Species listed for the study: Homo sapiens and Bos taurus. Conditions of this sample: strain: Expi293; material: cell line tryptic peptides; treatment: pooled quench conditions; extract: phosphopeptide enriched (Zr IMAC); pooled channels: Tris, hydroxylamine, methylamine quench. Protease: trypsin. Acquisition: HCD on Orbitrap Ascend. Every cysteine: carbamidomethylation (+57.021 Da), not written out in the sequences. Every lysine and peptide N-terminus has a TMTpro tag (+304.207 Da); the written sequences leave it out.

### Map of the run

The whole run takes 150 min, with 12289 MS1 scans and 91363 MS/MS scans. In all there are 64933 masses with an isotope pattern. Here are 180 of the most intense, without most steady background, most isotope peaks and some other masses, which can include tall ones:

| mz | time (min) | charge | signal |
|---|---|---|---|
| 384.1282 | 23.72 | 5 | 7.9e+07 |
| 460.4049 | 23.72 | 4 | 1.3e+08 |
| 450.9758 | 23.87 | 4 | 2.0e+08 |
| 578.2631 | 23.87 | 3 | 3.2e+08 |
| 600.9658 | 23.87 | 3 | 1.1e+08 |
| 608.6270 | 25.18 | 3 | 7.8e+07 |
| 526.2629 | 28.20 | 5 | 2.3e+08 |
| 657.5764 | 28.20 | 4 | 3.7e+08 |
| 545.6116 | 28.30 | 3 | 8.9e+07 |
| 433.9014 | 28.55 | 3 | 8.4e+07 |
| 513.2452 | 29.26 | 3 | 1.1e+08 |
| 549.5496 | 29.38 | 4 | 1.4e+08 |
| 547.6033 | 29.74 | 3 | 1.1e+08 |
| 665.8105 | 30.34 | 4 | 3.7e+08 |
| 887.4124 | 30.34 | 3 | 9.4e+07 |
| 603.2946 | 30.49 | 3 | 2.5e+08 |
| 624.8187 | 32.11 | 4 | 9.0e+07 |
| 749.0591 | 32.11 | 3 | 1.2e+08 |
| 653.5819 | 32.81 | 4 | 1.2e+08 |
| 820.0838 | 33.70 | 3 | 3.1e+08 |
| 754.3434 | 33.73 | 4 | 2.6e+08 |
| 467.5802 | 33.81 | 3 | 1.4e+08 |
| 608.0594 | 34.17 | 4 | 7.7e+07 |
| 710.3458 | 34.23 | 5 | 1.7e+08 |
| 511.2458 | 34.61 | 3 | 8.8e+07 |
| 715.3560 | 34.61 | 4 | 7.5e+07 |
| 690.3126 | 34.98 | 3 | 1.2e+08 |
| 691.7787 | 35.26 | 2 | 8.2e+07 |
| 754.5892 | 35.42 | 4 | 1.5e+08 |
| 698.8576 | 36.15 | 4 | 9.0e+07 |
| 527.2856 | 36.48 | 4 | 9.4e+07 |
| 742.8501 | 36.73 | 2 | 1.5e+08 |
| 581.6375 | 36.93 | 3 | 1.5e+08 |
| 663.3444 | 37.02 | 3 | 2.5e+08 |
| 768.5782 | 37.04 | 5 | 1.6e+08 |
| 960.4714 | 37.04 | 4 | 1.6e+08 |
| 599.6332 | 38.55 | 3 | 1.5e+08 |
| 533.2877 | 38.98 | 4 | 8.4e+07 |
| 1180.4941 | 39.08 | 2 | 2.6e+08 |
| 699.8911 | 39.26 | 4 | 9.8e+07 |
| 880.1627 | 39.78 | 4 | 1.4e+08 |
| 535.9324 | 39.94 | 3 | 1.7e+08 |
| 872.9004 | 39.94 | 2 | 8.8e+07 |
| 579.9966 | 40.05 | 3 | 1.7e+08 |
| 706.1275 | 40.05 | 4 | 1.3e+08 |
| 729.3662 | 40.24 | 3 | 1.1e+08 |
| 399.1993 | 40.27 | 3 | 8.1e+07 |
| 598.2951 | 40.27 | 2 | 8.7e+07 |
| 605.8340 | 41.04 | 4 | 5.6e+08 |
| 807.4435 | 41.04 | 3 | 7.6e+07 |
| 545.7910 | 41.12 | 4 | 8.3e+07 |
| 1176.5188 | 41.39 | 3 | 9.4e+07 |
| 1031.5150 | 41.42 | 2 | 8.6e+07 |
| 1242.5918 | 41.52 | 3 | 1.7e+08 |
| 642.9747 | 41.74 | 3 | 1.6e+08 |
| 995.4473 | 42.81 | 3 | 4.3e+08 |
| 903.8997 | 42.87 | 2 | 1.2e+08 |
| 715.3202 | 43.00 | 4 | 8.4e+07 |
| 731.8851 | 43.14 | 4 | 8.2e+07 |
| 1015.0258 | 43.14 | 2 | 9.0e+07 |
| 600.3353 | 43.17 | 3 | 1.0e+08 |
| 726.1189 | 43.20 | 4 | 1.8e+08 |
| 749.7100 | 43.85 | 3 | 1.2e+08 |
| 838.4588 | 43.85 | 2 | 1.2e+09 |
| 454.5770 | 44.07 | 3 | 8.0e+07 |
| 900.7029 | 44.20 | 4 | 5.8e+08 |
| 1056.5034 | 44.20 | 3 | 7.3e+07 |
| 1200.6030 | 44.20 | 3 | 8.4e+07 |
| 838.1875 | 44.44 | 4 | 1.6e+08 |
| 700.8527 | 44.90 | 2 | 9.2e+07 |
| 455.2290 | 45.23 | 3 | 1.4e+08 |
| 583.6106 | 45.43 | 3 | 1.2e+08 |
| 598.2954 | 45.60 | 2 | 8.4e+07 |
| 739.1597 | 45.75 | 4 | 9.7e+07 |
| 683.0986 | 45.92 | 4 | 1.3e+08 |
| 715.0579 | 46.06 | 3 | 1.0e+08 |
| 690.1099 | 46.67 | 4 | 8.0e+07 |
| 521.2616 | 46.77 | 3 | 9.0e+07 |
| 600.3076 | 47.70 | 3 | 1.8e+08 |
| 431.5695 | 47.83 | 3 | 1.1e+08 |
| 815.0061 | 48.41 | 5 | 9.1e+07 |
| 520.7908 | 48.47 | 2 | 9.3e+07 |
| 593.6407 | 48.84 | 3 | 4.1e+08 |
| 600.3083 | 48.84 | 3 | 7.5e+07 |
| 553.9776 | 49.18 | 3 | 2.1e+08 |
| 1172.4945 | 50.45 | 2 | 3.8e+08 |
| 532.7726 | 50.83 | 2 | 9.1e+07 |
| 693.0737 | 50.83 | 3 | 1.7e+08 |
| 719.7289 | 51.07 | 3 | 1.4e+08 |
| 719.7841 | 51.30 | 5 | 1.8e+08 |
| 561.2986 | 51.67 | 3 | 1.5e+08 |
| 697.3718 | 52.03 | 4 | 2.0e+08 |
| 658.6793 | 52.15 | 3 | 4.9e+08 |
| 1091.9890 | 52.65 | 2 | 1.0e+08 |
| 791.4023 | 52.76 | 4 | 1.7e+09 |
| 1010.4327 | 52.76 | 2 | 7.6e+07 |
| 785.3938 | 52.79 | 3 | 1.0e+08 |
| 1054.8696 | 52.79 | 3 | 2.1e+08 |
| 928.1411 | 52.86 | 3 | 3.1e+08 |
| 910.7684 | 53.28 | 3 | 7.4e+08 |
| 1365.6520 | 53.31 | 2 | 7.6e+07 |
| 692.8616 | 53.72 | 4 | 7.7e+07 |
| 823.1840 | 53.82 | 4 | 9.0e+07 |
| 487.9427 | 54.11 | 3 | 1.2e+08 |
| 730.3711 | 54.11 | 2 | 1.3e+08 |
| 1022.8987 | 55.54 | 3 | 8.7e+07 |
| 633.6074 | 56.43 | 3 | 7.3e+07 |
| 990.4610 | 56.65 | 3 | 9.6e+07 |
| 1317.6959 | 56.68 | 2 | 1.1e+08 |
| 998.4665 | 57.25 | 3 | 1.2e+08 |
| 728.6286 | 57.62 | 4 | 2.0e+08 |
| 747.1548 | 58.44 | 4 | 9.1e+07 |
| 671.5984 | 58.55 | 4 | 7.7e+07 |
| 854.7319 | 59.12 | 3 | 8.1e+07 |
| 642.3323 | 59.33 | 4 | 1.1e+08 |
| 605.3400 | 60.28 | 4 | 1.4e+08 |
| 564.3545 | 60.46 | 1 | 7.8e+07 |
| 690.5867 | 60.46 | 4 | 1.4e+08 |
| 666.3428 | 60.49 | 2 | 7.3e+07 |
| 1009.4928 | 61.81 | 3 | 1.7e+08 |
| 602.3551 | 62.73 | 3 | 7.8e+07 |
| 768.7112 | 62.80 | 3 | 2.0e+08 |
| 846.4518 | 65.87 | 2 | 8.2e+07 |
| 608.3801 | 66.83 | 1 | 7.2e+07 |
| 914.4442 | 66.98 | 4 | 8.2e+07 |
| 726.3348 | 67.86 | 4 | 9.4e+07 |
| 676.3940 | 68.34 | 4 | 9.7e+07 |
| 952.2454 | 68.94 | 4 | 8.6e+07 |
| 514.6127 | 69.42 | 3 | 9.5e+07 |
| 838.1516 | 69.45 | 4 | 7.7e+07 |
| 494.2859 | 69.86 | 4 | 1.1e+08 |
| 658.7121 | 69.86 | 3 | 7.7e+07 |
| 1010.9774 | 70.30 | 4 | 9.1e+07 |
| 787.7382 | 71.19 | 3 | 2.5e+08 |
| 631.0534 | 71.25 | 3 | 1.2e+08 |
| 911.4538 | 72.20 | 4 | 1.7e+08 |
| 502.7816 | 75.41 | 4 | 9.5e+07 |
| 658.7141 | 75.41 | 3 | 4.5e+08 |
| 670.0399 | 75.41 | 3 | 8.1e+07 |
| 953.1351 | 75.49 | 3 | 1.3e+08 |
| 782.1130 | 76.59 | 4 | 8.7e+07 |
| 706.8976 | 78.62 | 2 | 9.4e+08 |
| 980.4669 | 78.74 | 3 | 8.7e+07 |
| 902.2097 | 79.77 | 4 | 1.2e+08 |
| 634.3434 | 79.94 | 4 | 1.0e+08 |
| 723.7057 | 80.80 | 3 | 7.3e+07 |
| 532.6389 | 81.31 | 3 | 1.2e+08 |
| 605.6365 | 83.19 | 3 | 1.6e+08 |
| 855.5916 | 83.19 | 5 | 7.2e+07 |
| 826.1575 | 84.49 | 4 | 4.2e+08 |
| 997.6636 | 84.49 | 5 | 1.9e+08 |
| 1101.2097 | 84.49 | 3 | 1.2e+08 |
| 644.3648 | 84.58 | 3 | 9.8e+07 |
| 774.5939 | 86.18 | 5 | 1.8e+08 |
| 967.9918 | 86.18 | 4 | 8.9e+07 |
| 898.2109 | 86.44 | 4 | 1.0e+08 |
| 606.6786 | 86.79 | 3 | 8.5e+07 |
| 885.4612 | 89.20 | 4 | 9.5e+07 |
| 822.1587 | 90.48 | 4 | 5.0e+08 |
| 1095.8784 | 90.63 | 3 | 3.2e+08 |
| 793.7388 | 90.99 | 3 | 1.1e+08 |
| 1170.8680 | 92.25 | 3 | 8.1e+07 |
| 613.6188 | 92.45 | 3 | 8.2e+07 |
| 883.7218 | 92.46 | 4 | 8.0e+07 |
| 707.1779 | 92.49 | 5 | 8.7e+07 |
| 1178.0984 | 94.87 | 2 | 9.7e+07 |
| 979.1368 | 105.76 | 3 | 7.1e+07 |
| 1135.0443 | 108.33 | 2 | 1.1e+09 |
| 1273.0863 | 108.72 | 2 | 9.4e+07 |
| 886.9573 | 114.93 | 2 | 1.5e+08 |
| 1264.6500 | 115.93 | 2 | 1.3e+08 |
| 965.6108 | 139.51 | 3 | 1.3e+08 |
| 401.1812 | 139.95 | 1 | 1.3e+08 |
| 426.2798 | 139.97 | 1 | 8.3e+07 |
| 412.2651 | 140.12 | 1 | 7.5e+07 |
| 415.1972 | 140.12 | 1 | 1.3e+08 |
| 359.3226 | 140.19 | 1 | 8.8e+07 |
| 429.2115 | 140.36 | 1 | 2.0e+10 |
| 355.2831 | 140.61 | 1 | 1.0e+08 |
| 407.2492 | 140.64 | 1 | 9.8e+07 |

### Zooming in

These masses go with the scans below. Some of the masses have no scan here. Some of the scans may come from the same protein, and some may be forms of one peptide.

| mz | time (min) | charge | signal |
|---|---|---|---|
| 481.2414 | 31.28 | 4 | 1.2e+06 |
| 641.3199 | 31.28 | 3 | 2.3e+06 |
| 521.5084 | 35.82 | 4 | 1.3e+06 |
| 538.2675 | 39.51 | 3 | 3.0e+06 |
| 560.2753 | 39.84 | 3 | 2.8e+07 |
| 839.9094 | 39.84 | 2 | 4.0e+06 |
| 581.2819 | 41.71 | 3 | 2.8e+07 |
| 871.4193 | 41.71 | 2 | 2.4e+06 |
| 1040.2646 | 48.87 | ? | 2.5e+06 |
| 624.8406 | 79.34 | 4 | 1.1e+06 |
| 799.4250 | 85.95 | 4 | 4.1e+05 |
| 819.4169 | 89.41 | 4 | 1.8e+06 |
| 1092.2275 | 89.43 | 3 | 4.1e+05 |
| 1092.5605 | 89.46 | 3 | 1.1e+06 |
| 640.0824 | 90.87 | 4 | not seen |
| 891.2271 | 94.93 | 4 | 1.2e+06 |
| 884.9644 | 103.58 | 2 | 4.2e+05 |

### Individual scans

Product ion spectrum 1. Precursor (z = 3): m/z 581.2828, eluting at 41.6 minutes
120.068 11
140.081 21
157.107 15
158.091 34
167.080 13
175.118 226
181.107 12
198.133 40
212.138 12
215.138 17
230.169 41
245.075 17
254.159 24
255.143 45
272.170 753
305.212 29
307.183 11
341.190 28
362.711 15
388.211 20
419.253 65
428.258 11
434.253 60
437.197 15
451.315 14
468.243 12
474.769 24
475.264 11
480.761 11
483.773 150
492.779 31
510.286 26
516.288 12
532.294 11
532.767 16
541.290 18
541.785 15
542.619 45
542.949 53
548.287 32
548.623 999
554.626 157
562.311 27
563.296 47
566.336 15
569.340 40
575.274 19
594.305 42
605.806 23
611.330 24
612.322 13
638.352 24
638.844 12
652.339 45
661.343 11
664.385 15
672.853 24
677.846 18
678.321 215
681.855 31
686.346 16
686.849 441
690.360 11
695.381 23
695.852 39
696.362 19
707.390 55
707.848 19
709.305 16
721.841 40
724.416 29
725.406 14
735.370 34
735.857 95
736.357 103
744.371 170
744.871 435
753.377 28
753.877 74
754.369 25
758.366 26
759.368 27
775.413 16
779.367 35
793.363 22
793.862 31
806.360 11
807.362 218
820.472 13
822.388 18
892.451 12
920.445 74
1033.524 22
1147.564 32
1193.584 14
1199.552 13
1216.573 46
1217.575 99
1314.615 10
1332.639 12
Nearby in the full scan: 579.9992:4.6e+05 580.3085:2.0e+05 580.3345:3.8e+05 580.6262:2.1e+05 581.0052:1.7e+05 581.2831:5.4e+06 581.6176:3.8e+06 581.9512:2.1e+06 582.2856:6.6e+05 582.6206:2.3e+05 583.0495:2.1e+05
First choice: EEDEILNRS(+79.97)PR
Chance of being right: 99%
From: Calnexin (CANX, P27824)
Fragment assignments:
175.12 y1 +R
272.17 y2 +P
709.31 y5 +NRS(+79.97)
822.39 y6 +L
468.24 y7^2 +I
532.77 y8^2 +E
434.25 b1 +E
563.30 b2 +E
678.32 b3 +D
807.36 b4 +E
920.45 b5 +I
1033.52 b6 +L
1147.56 b7 +N
652.34 b8^2 +R
157.11 y1-H2O
158.09 y1-NH3
254.16 y2-H2O
255.14 y2-NH3
341.19 y3-H3PO4
611.33 y5-H3PO4
724.42 y6-H3PO4
362.71 y6-H3PO4^2
419.25 y7-H3PO4^2
483.77 y8-H3PO4^2
541.29 y9-H3PO4^2
605.81 y10-H3PO4^2
686.85 b9-H3PO4^2
735.37 b10-H3PO4^2
779.37 a4
892.45 a5
548.62 prec-H3PO4^3
575.27 prec-H2O^3
245.08 internal-ED
305.21 intact tag

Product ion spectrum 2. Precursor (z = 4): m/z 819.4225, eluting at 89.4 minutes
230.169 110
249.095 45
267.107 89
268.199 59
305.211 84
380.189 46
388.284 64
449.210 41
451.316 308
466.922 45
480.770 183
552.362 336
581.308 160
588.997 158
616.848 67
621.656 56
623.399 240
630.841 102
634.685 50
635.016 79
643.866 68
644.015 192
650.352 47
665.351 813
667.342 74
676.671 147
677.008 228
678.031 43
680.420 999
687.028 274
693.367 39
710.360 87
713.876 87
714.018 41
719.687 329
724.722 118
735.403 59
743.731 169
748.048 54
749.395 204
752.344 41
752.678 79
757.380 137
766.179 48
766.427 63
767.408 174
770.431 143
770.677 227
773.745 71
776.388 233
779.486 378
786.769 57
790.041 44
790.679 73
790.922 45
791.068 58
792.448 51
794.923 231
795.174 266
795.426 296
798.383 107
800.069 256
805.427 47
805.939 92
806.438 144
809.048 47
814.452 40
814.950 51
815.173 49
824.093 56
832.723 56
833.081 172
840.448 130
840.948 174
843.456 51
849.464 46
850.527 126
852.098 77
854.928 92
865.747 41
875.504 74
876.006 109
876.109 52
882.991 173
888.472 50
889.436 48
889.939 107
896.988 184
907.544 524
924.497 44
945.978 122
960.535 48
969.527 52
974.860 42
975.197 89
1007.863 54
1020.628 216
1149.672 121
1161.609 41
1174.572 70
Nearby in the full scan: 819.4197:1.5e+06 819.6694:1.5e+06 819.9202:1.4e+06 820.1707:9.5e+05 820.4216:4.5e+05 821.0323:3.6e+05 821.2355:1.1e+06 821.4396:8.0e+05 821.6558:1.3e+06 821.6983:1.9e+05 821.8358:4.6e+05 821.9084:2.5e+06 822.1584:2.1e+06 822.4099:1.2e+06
First choice: SVRPTDSNVS(+79.97)PAIS(+79.97)IHEIGAVGATK
Chance of being right: 99%
From: Phosphorylase b kinase regulatory subunit alpha, skeletal muscle isoform (PHKA1, P46020)
Fragment assignments:
451.32 y1 +K
552.36 y2 +T
623.40 y3 +A
680.42 y4 +G
779.49 y5 +V
850.53 y6 +A
907.54 y7 +G
1020.63 y8 +I
1149.67 y9 +E
643.87 y10^2 +H
840.45 y13^2 +IS(+79.97)I
924.50 y15^2 +PA
960.54 b6
480.77 b6^2
1161.61 b8 +SN
581.31 b8^2
630.84 b9^2 +V
798.38 b12^2 +S(+79.97)PA
854.93 b13^2 +I
752.34 b17^3
790.04 b18^3 +I
809.05 b19^3 +G
832.72 b20^3 +A
865.75 b21^3 +V
875.50 y15-H3PO4^2
665.35 b10-H3PO4^2
713.88 b11-H3PO4^2
749.40 b12-H3PO4^2
805.94 b13-H3PO4^2
889.44 b14-H3PO4^2
945.98 b15-H3PO4^2
794.92 prec-H3PO4^4
249.10 internal-HE-H2O
267.11 internal-HE
380.19 internal-IHE
305.21 intact tag
752.68 b17^3 isotope
795.17 prec-H3PO4^4 isotope
795.43 prec-H3PO4^4 2nd isotope
806.44 b13-H3PO4^2 isotope
840.95 y13^2 isotope
876.01 y15-H3PO4^2 isotope

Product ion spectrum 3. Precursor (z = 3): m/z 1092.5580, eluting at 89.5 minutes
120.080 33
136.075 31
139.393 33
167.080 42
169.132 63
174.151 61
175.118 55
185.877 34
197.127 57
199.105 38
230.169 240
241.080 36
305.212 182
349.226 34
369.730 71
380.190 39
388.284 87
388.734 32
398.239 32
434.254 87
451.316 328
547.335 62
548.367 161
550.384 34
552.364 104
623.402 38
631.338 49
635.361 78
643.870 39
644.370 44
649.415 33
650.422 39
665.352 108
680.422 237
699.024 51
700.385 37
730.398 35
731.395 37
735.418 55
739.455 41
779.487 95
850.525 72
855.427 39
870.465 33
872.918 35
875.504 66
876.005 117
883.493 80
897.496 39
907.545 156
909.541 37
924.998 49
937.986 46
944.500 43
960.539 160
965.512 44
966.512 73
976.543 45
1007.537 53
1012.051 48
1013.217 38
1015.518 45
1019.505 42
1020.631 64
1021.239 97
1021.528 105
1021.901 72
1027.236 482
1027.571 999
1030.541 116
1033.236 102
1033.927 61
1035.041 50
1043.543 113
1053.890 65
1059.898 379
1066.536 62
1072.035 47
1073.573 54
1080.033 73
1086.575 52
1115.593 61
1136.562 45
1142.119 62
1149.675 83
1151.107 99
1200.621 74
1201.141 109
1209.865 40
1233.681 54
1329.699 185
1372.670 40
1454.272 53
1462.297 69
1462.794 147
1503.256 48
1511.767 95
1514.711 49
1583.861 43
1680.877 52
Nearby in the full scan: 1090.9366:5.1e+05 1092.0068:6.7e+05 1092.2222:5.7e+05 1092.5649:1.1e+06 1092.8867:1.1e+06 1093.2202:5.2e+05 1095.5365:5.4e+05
First choice: SVRPTDSNVS(+79.97)PAIS(+79.97)IHEIGAVGATK with an M+1 precursor
Chance of being right: 95%
From: Phosphorylase b kinase regulatory subunit alpha, skeletal muscle isoform (PHKA1, P46020)
Fragment assignments:
451.32 y1 +K
552.36 y2 +T
623.40 y3 +A
680.42 y4 +G
779.49 y5 +V
850.53 y6 +A
907.55 y7 +G
1020.63 y8 +I
1149.68 y9 +E
643.87 y10^2 +H
960.54 b6
635.36 y10-NH3^2
875.50 y15-H3PO4^2
1030.54 b7-NH3
1329.70 b10-H3PO4
665.35 b10-H3PO4^2
380.19 internal-IHE
305.21 intact tag
644.37 y10^2 isotope
876.01 y15-H3PO4^2 isotope

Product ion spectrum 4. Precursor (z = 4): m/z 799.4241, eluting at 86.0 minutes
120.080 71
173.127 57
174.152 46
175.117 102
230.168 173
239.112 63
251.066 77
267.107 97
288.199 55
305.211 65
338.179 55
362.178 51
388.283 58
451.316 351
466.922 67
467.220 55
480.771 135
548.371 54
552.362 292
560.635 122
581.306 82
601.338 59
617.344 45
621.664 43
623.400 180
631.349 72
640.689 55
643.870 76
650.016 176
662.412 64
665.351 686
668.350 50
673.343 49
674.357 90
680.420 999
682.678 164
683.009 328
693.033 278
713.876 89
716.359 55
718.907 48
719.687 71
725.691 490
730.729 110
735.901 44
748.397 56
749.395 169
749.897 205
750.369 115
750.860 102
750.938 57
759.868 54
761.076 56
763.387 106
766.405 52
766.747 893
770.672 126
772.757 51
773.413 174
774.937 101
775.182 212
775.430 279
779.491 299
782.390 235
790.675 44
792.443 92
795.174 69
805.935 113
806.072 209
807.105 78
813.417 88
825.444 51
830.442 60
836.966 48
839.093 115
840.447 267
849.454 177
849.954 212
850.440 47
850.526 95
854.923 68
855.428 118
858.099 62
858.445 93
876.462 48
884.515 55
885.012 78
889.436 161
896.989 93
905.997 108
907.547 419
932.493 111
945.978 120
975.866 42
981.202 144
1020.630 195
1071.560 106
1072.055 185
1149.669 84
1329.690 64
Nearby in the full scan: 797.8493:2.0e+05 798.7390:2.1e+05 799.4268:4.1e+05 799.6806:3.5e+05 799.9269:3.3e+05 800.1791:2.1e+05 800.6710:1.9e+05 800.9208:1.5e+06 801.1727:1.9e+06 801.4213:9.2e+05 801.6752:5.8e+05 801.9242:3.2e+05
Compared with scan 2, this peptide measures about 79.99 Da lighter. Recurring here: scan 2's y3, y4, y5, y6, y7, y8, y9 and y10^2. Shifted by that mass, divided by the ion's charge: that scan's b17^3 to 725.69, b18^3 to 763.39, b19^3 to 782.39, b20^3 to 806.07, b21^3 to 839.09.
First choice: SVRPTDSNVS(+79.97)PAISIHEIGAVGATK
Chance of being right: 98%
From: Phosphorylase b kinase regulatory subunit alpha, skeletal muscle isoform (PHKA1, P46020)
Fragment assignments:
451.32 y1 +K
552.36 y2 +T
623.40 y3 +A
680.42 y4 +G
779.49 y5 +V
850.53 y6 +A
907.55 y7 +G
1020.63 y8 +I
1149.67 y9 +E
643.87 y10^2 +H
884.52 y15^2
480.77 b6^2
581.31 b8^2 +SN
854.92 b13^2
682.68 b16^3 +SIH
725.69 b17^3 +E
763.39 b18^3 +I
782.39 b19^3 +G
806.07 b20^3 +A
839.09 b21^3 +V
858.10 b22^3 +G
662.41 y4-H2O
1329.69 b10-H3PO4
665.35 b10-H3PO4^2
713.88 b11-H3PO4^2
749.40 b12-H3PO4^2
805.94 b13-H3PO4^2
849.45 b14-H3PO4^2
889.44 b14-H2O^2
906.00 b15-H3PO4^2
945.98 b15-H2O^2
774.94 prec-H3PO4^4
795.17 prec-NH3^4
239.11 internal-HE-CO
267.11 internal-HE
338.18 internal-SIH
467.22 internal-SIHE
305.21 intact tag
683.01 b16^3 isotope
749.90 b12-H3PO4^2 isotope
775.18 prec-H3PO4^4 isotope
775.43 prec-H3PO4^4 2nd isotope
849.95 b14-H3PO4^2 isotope
855.43 b13^2 isotope
885.01 y15^2 isotope

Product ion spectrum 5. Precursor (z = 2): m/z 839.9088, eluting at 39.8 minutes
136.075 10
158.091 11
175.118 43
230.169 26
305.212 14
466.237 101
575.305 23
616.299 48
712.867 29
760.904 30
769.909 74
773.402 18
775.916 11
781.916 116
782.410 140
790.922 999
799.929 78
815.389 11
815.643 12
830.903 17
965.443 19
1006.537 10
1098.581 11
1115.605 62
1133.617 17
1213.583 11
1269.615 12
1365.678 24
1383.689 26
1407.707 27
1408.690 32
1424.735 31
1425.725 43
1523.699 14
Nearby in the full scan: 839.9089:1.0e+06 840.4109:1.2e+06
First choice: S(+79.97)NSGVRLDGYAR
Chance of being right: 50%
Other possibilities: SNS(+79.97)GVRLDGYAR (confidence 40%)
From: Phosphorylase b kinase regulatory subunit alpha, skeletal muscle isoform (PHKA1, P46020) (or a close relative)
Fragment assignments, taking the likeliest candidate:
175.12 y1 +R
466.24 y4 +GYA
1006.54 y9
1213.58 b8
158.09 y1-NH3
575.31 b3-H3PO4
1115.61 b8-H3PO4
790.92 prec-H3PO4^2
830.90 prec-H2O^2
136.08 imm. Y
305.21 intact tag

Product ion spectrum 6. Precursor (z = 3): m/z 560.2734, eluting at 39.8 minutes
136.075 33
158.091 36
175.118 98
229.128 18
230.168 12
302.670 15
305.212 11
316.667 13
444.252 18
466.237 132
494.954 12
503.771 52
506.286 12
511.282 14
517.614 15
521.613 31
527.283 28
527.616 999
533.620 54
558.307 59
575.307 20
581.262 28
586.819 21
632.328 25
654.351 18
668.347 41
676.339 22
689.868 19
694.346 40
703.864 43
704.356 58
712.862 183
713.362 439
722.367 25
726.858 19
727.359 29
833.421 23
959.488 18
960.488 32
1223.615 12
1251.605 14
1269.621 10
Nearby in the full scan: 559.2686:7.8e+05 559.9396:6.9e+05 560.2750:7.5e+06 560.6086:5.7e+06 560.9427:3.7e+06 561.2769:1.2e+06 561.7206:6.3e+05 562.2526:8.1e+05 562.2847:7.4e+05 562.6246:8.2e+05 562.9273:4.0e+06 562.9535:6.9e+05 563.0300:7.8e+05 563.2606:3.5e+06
First choice: SNS(+79.97)GVRLDGYAR
Chance of being right: 95%
From: Phosphorylase b kinase regulatory subunit alpha, skeletal muscle isoform (PHKA1, P46020) (or a close relative)
Fragment assignments:
175.12 y1 +R
466.24 y4 +GYA
581.26 y5 +D
694.35 y6 +L
503.77 y9^2 +GVR
506.29 b2 +SN
158.09 y1-NH3
229.13 y2-NH3
676.34 y6-H2O
833.42 y7-NH3
575.31 b3-H3PO4
632.33 b4-H3PO4
444.25 b6-H3PO4^2
558.31 b8-H3PO4^2
586.82 b9-H3PO4^2
668.35 b10-H3PO4^2
703.86 b11-H3PO4^2
527.62 prec-H3PO4^3
136.08 imm. Y
305.21 intact tag

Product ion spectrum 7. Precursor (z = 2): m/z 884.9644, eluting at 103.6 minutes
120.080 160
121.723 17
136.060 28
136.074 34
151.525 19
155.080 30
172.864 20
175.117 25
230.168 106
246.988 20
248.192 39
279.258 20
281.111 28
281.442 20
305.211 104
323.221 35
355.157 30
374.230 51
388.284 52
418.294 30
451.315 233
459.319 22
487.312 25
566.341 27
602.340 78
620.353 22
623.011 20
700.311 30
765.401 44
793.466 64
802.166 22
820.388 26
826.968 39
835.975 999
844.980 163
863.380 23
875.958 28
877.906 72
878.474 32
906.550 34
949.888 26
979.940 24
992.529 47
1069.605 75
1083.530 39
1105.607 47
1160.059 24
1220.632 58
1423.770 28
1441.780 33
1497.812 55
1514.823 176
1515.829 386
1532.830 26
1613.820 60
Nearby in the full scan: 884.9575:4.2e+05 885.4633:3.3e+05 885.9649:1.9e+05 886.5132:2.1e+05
First choice: S(+79.97)LDYLNLDK
Chance of being right: 99%
From: Macrophage immunometabolism regulator (MACIR, Q96GV9)
Fragment assignments:
451.32 y1 +K
566.34 y2 +D
793.47 y4 +NL
906.55 y5 +L
1069.61 y6 +Y
700.31 b3 +S(+79.97)LD
863.38 b4 +Y
487.31 b2-H3PO4
602.34 b3-H3PO4
765.40 b4-H3PO4
878.47 b5-H3PO4
992.53 b6-H3PO4
1105.61 b7-H3PO4
1220.63 b8-H3PO4
835.98 prec-H3PO4^2
875.96 prec-H2O^2
136.07 imm. Y
305.21 intact tag

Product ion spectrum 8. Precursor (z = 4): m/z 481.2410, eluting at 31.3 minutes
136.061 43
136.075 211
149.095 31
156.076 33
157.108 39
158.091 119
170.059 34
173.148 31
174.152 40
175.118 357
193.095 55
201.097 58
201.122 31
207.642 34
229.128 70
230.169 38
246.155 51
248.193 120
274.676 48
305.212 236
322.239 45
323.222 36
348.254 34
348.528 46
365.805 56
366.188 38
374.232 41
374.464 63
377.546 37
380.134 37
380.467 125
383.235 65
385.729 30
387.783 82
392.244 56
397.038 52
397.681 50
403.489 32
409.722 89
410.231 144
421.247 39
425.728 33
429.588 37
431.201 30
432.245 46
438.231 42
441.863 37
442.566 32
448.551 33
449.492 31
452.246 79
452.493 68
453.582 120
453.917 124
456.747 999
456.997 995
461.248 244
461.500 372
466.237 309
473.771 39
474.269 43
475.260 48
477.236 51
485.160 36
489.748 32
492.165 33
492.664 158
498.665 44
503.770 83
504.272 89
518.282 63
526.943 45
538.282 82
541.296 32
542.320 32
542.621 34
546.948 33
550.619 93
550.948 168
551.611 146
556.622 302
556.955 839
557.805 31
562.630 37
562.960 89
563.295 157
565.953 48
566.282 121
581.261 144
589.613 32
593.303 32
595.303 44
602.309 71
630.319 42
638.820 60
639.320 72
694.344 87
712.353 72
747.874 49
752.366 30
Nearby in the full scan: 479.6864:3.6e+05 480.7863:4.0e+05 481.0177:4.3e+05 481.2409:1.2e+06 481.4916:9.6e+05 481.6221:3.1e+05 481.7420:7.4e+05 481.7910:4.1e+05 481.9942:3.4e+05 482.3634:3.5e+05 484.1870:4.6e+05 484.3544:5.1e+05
Against scan 6, this peptide measures about 243.14 Da heavier. Shared peaks include scan 6's y1, y4, y5, y6 and y9^2.
First choice: SRSNS(+79.97)GVRLDGYAR
Chance of being right: 85%
Other possibilities: SRS(+79.97)NSGVRLDGYAR (confidence 10%)
From: Phosphorylase b kinase regulatory subunit alpha, skeletal muscle isoform (PHKA1, P46020) (or a close relative)
Fragment assignments, taking the likeliest candidate:
175.12 y1 +R
246.16 y2 +A
466.24 y4 +GY
581.26 y5 +D
694.34 y6 +L
425.73 y7^2 +R
475.26 y8^2 +V
503.77 y9^2 +G
392.24 b1 +S
274.68 b2^2 +R
157.11 y1-H2O
158.09 y1-NH3
229.13 y2-NH3
538.28 y10-H3PO4^2
595.30 y11-H3PO4^2
638.82 y12-H3PO4^2
409.72 b5-H3PO4^2
438.23 b6-H3PO4^2
456.75 prec-H3PO4^4
136.08 imm. Y
305.21 intact tag
457.00 prec-H3PO4^4 isotope
504.27 y9^2 isotope
639.32 y12-H3PO4^2 isotope

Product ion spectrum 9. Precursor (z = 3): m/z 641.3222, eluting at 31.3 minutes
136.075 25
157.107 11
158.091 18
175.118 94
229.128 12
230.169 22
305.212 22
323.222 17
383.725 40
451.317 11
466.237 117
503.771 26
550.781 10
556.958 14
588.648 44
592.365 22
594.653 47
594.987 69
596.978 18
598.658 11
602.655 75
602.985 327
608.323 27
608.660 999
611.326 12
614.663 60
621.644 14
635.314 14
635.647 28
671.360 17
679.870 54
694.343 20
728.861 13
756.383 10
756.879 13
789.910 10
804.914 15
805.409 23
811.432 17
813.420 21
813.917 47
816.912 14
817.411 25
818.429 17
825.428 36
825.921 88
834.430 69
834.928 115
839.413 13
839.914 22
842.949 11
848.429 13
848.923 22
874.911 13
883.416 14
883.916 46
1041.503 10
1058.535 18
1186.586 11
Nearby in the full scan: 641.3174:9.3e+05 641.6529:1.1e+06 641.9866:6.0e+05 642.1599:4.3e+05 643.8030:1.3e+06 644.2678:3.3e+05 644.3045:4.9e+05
First choice: SRSNS(+79.97)GVRLDGYAR
Chance of being right: 30%
Other possibilities: S(+79.97)RSNSGVRLDGYAR (confidence 30%); SRS(+79.97)NSGVRLDGYAR (confidence 25%)
From: Phosphorylase b kinase regulatory subunit alpha, skeletal muscle isoform (PHKA1, P46020) (or a close relative)
Fragment assignments, taking the likeliest candidate:
175.12 y1 +R
466.24 y4 +GYA
694.34 y6 +LD
503.77 y9^2 +GVR
728.86 b10^2
157.11 y1-H2O
158.09 y1-NH3
229.13 y2-NH3
679.87 b10-H3PO4^2
789.91 b12-H3PO4^2
825.43 b13-H3PO4^2
608.66 prec-H3PO4^3
635.31 prec-H2O^3
635.65 prec-NH3^3
136.08 imm. Y
305.21 intact tag

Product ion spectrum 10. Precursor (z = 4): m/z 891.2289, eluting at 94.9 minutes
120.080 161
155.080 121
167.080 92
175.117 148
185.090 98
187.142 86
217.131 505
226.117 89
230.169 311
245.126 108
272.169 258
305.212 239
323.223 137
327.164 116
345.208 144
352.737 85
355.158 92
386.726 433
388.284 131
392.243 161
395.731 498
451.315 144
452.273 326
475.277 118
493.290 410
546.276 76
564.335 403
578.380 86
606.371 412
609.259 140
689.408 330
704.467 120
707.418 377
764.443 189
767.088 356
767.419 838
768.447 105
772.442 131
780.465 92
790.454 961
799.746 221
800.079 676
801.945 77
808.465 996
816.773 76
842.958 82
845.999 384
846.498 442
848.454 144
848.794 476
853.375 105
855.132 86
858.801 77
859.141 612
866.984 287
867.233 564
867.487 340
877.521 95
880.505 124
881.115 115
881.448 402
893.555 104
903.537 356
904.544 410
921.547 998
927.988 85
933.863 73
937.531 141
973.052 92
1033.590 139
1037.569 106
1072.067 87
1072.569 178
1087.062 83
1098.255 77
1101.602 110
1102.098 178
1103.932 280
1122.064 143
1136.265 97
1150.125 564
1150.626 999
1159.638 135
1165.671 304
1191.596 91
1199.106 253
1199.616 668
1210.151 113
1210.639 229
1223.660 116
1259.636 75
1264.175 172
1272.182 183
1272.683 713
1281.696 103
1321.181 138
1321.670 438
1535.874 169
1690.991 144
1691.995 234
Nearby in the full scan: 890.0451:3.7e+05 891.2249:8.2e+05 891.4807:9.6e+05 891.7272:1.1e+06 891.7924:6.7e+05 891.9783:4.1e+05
First choice: STLTTLPFPGAEANS(+79.97)PGKAEAEKPR
Chance of being right: 99%
From: Macrophage immunometabolism regulator (MACIR, Q96GV9)
Fragment assignments:
175.12 y1 +R
272.17 y2 +P
704.47 y3 +K
352.74 y3^2
904.54 y5 +AE
1033.59 y6 +E
1690.99 y10
846.00 y10^2
564.34 y10^3
1199.11 y17^2
799.75 y17^3
1321.18 y19^2 +PF
881.12 y19^3
392.24 b1 +S
493.29 b2 +T
606.37 b3 +L
707.42 b4 +T
808.47 b5 +T
921.55 b6 +L
1165.67 b8 +PF
880.51 y11-H3PO4^2
937.53 y12-H3PO4^2
973.05 y13-H3PO4^2
1037.57 y14-H3PO4^2
1101.60 y16-H3PO4^2
1150.13 y17-H3PO4^2
1223.66 y18-H3PO4^2
1272.18 y19-H3PO4^2
475.28 b2-H2O
689.41 b4-H2O
790.45 b5-H2O
903.54 b6-H2O
578.38 a3
893.56 a6
155.08 internal-PG
217.13 internal-PF-CO
226.12 internal-PGA
245.13 internal-PF
355.16 internal-PGAE
120.08 imm. F
305.21 intact tag
846.50 y10^2 isotope
1102.10 y16-H3PO4^2 isotope
1150.63 y17-H3PO4^2 isotope
1199.62 y17^2 isotope
1692.00 y10 isotope

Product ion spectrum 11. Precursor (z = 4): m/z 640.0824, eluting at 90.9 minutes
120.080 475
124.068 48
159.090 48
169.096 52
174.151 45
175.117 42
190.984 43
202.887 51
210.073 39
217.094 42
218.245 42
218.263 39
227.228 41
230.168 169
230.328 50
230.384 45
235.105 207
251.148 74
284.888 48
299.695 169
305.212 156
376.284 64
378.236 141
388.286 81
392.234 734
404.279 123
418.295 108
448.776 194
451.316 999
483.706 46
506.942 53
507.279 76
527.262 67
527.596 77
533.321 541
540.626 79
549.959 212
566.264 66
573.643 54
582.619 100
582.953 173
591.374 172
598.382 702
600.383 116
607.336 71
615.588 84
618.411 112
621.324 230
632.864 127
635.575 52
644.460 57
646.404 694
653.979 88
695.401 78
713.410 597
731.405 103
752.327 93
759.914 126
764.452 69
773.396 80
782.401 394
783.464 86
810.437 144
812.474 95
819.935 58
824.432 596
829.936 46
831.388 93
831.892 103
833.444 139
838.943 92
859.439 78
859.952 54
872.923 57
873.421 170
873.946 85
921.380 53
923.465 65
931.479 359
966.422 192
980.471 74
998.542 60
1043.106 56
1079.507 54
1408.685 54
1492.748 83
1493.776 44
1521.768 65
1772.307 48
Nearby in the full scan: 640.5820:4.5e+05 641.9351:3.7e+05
First choice: VEIHLPRDQS(+79.97)GEVDFK
Chance of being right: 99%
From: Phosphorylase b kinase regulatory subunit alpha, skeletal muscle isoform (PHKA1, P46020)
Fragment assignments:
451.32 y1 +K
598.38 y2 +F
299.70 y2^2
713.41 y3 +D
812.47 y4 +V
998.54 y6 +GE
831.39 y11^2
404.28 b1 +V
533.32 b2 +E
646.40 b3 +I
783.46 b4 +H
392.23 b4^2
448.78 b5^2 +L
632.86 b8^2 +PRD
873.42 b12^2
582.62 b12^3
980.47 b14^2 +VD
653.98 b14^3
695.40 y3-H2O
782.40 y11-H3PO4^2
838.94 y12-H3PO4^2
731.41 b10-H3PO4^2
759.91 b11-H3PO4^2
824.43 b12-H3PO4^2
931.48 b14-H3PO4^2
376.28 a1
618.41 a3
615.59 prec-H3PO4^4
635.58 prec-H2O^4
251.15 internal-IH
120.08 imm. F
305.21 intact tag
582.95 b12^3 isotope
831.89 y11^2 isotope

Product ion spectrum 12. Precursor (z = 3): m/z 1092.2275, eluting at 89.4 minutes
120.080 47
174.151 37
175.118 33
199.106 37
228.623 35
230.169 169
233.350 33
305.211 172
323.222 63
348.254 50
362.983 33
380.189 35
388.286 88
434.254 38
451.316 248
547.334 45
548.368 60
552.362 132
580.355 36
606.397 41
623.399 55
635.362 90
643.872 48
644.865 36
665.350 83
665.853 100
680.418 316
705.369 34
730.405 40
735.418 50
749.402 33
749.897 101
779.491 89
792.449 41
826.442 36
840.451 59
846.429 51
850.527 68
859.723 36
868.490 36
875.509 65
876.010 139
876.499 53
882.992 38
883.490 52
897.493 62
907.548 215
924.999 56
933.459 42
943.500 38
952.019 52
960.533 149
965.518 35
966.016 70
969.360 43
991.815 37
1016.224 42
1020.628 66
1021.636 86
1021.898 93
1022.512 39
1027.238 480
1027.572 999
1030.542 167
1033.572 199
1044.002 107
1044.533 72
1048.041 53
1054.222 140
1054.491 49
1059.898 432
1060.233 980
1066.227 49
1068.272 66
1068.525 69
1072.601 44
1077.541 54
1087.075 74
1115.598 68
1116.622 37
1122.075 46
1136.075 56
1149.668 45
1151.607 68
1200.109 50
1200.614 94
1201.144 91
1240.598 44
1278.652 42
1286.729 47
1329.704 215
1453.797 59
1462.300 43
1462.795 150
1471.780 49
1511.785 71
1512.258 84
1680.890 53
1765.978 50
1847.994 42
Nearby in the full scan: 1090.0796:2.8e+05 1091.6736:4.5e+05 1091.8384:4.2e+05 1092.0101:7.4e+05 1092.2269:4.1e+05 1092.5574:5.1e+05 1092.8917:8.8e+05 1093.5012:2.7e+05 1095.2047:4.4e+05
The same neutral mass as scan 2, in a different charge state and at about the same time. The peaks in common include scan 2's y4, y5, y6, y7, y8, y9, y10^2 and y13^2.
First choice: SVRPTDSNVS(+79.97)PAIS(+79.97)IHEIGAVGATK
Chance of being right: 95%
From: Phosphorylase b kinase regulatory subunit alpha, skeletal muscle isoform (PHKA1, P46020)
Fragment assignments:
451.32 y1 +K
552.36 y2 +T
623.40 y3 +A
680.42 y4 +G
779.49 y5 +V
850.53 y6 +A
907.55 y7 +G
1020.63 y8 +I
1149.67 y9 +E
1286.73 y10 +H
643.87 y10^2
840.45 y13^2 +IS(+79.97)I
1847.99 y15 +PA
960.53 b6
635.36 y10-NH3^2
875.51 y15-H3PO4^2
943.50 b6-NH3
1030.54 b7-NH3
1329.70 b10-H3PO4
665.35 b10-H3PO4^2
749.40 b12-H3PO4^2
1054.49 b16-H2O^2
380.19 internal-IHE
305.21 intact tag
665.85 b10-H3PO4^2 isotope

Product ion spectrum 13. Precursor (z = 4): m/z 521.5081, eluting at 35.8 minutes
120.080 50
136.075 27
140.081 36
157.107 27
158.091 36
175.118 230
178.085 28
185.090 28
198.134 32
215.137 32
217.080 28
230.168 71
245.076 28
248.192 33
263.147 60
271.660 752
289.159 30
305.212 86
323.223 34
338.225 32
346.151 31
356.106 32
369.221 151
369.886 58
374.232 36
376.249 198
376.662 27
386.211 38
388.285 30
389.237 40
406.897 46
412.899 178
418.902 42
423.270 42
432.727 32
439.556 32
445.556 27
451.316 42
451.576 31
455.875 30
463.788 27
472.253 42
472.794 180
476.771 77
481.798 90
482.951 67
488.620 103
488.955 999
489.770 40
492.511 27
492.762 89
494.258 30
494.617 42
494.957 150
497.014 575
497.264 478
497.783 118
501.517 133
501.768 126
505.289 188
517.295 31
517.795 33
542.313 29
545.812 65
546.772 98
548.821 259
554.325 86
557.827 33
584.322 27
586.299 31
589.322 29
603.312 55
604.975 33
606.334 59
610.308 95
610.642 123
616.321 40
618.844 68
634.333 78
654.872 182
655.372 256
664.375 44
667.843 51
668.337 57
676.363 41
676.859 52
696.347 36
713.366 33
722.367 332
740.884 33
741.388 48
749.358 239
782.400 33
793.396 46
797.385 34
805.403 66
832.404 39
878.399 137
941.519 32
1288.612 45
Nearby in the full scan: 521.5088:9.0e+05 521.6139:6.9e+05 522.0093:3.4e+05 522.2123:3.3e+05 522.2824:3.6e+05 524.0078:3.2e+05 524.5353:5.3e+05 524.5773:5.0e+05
First choice: AEEDEILNRS(+79.97)PRNR
Chance of being right: 99%
From: Calnexin (CANX, P27824)
Fragment assignments:
175.12 y1 +R
289.16 y2 +N
542.31 y4 +PR
271.66 y4^2
546.77 y8^2
603.31 y9^2 +I
445.56 y10^3 +E
376.25 b1 +A
505.29 b2 +E
634.33 b3 +E
749.36 b4 +D
878.40 b5 +E
157.11 y1-H2O
158.09 y1-NH3
263.15 y4-NH3^2
346.15 y5-H2O^2
497.78 y8-H3PO4^2
554.33 y9-H3PO4^2
618.84 y10-H3PO4^2
676.36 y11-H3PO4^2
740.88 y12-H3PO4^2
805.40 y13-H3PO4^2
616.32 b3-H2O
722.37 b10-H3PO4^2
606.33 a3
497.01 prec-H3PO4^4
305.21 intact tag
497.26 prec-H3PO4^4 isotope
676.86 y11-H3PO4^2 isotope
741.39 y12-H3PO4^2 isotope

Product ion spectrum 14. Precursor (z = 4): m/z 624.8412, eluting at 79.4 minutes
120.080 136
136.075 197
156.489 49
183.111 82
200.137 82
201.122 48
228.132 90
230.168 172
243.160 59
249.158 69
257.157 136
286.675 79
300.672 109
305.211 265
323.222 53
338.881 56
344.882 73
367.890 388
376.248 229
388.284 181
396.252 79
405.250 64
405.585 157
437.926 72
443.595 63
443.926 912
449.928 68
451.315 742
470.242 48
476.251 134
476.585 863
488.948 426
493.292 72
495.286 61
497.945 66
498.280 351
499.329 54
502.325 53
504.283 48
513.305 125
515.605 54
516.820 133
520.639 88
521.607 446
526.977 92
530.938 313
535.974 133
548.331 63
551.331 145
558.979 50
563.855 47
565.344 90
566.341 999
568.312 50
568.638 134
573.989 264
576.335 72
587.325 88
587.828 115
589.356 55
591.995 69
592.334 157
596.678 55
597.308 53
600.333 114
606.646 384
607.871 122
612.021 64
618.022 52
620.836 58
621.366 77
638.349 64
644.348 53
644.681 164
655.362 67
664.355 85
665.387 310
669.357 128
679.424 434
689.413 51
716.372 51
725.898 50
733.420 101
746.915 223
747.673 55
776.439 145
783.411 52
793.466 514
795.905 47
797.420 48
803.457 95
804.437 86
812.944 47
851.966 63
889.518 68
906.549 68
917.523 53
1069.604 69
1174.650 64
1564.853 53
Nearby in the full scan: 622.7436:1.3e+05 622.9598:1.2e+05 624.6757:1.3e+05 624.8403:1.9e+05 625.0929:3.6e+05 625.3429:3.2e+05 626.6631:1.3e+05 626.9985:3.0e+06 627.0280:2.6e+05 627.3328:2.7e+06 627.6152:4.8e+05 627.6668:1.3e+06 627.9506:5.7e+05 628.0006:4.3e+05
Relative to scan 7, the neutral mass is about 727.42 Da heavier. Recurring here: scan 7's y1, y2, y4, y5 and y6.
First choice: AHSKS(+79.97)LDYLNLDK
Chance of being right: 99%
From: Macrophage immunometabolism regulator (MACIR, Q96GV9)
Fragment assignments:
451.32 y1 +K
566.34 y2 +D
679.42 y3 +L
793.47 y4 +N
906.55 y5 +L
1069.60 y6 +Y
376.25 b1 +A
513.31 b2 +H
257.16 b2^2
600.33 b3 +S
300.67 b3^2
516.82 b4^2 +K
344.88 b4^3
476.59 b7^3 +S(+79.97)LD
795.91 b8^2 +Y
530.94 b8^3
568.64 b9^3 +L
606.65 b10^3 +N
548.33 y2-H2O
776.44 y4-NH3
889.52 y5-NH3
551.33 b5-H3PO4^2
607.87 b6-H3PO4^2
665.39 b7-H3PO4^2
746.92 b8-H3PO4^2
803.46 b9-H3PO4^2
200.14 internal-LN-CO
228.13 internal-LN
136.08 imm. Y
305.21 intact tag

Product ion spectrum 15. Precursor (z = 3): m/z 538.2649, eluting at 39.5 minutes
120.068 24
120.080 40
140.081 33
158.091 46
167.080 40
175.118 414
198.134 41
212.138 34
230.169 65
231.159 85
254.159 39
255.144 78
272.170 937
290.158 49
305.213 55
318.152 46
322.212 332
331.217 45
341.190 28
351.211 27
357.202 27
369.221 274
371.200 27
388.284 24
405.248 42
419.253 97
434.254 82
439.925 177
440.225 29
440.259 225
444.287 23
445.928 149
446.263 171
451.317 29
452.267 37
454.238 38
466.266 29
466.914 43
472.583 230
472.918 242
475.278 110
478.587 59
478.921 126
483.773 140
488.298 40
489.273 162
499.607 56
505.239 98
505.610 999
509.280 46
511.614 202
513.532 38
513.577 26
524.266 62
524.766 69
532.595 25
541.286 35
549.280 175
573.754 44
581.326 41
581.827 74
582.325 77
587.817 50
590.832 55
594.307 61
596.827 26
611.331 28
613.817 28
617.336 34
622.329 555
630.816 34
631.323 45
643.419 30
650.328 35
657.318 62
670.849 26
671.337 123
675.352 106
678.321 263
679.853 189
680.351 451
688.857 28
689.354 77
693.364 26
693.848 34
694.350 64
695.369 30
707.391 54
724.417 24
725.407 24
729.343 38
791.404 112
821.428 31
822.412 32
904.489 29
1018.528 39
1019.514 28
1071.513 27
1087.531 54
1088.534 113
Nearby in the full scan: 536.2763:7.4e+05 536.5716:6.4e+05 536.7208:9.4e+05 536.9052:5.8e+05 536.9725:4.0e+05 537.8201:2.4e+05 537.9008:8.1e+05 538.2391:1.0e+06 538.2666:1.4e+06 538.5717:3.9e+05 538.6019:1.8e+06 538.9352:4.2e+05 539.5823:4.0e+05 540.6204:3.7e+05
Relative to scan 1, the neutral mass is about 129.05 Da lighter. The peaks in common include scan 1's b1, y1 and y2. Moved by the same mass: that scan's b3 to 549.28 (b2 here), b4 to 678.32 (b3 here), b5 to 791.40 (b4 here), b6 to 904.49 (b5 here), b7 to 1018.53 (b6 here).
First choice: EDEILNRS(+79.97)PR
Chance of being right: 99%
From: Calnexin (CANX, P27824)
Fragment assignments:
175.12 y1 +R
272.17 y2 +P
434.25 b1 +E
549.28 b2 +D
678.32 b3 +E
791.40 b4 +I
904.49 b5 +L
1018.53 b6 +N
587.82 b7^2 +R
158.09 y1-NH3
254.16 y2-H2O
255.14 y2-NH3
341.19 y3-H3PO4
611.33 y5-H3PO4
724.42 y6-H3PO4
419.25 y7-H3PO4^2
483.77 y8-H3PO4^2
541.29 y9-H3PO4^2
622.33 b8-H3PO4^2
670.85 b9-H3PO4^2
650.33 a3
505.61 prec-H3PO4^3
532.60 prec-NH3^3
305.21 intact tag

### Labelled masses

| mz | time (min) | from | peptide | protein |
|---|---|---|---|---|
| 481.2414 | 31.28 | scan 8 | SRSNS(+79.97)GVRLDGYAR (site uncertain) | PHKA1 (or a close relative) |
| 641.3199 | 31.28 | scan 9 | SRSNS(+79.97)GVRLDGYAR (site uncertain) | PHKA1 (or a close relative) |
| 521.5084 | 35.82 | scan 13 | AEEDEILNRS(+79.97)PRNR | CANX |
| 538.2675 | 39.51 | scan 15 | EDEILNRS(+79.97)PR | CANX |
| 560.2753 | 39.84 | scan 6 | SNS(+79.97)GVRLDGYAR | PHKA1 (or a close relative) |
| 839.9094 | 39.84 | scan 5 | S(+79.97)NSGVRLDGYAR (site uncertain) | PHKA1 (or a close relative) |
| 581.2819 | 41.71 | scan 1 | EEDEILNRS(+79.97)PR | CANX |
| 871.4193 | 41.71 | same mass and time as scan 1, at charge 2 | EEDEILNRS(+79.97)PR | CANX |
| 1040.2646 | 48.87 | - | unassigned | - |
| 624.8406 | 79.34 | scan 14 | AHSKS(+79.97)LDYLNLDK | MACIR |
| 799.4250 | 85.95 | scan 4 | SVRPTDSNVS(+79.97)PAISIHEIGAVGATK | PHKA1 |
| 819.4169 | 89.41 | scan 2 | SVRPTDSNVS(+79.97)PAIS(+79.97)IHEIGAVGATK | PHKA1 |
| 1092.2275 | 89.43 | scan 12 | SVRPTDSNVS(+79.97)PAIS(+79.97)IHEIGAVGATK | PHKA1 |
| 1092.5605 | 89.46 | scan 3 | SVRPTDSNVS(+79.97)PAIS(+79.97)IHEIGAVGATK with an M+1 precursor | PHKA1 |
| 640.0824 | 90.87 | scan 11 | VEIHLPRDQS(+79.97)GEVDFK | PHKA1 |
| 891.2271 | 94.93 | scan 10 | STLTTLPFPGAEANS(+79.97)PGKAEAEKPR | MACIR |
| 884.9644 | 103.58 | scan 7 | S(+79.97)LDYLNLDK | MACIR |

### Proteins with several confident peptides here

- Scans 1, 13 and 15: 3 peptides of Calnexin (CANX, P27824). These scans cover residues 574-587 of its 592 residues.
- Scans 2, 3, 4, 5, 6, 8, 9, 11 and 12: 4 peptides of Phosphorylase b kinase regulatory subunit alpha, skeletal muscle isoform (PHKA1, P46020). These scans cover residues 3-16, 749-764 and 972-996 of its 1223 residues. 2 of the peptides could also come from a close relative.
- Scans 7, 10 and 14: 3 peptides of Macrophage immunometabolism regulator (MACIR, Q96GV9). These scans cover residues 11-35 and 163-175 of its 206 residues.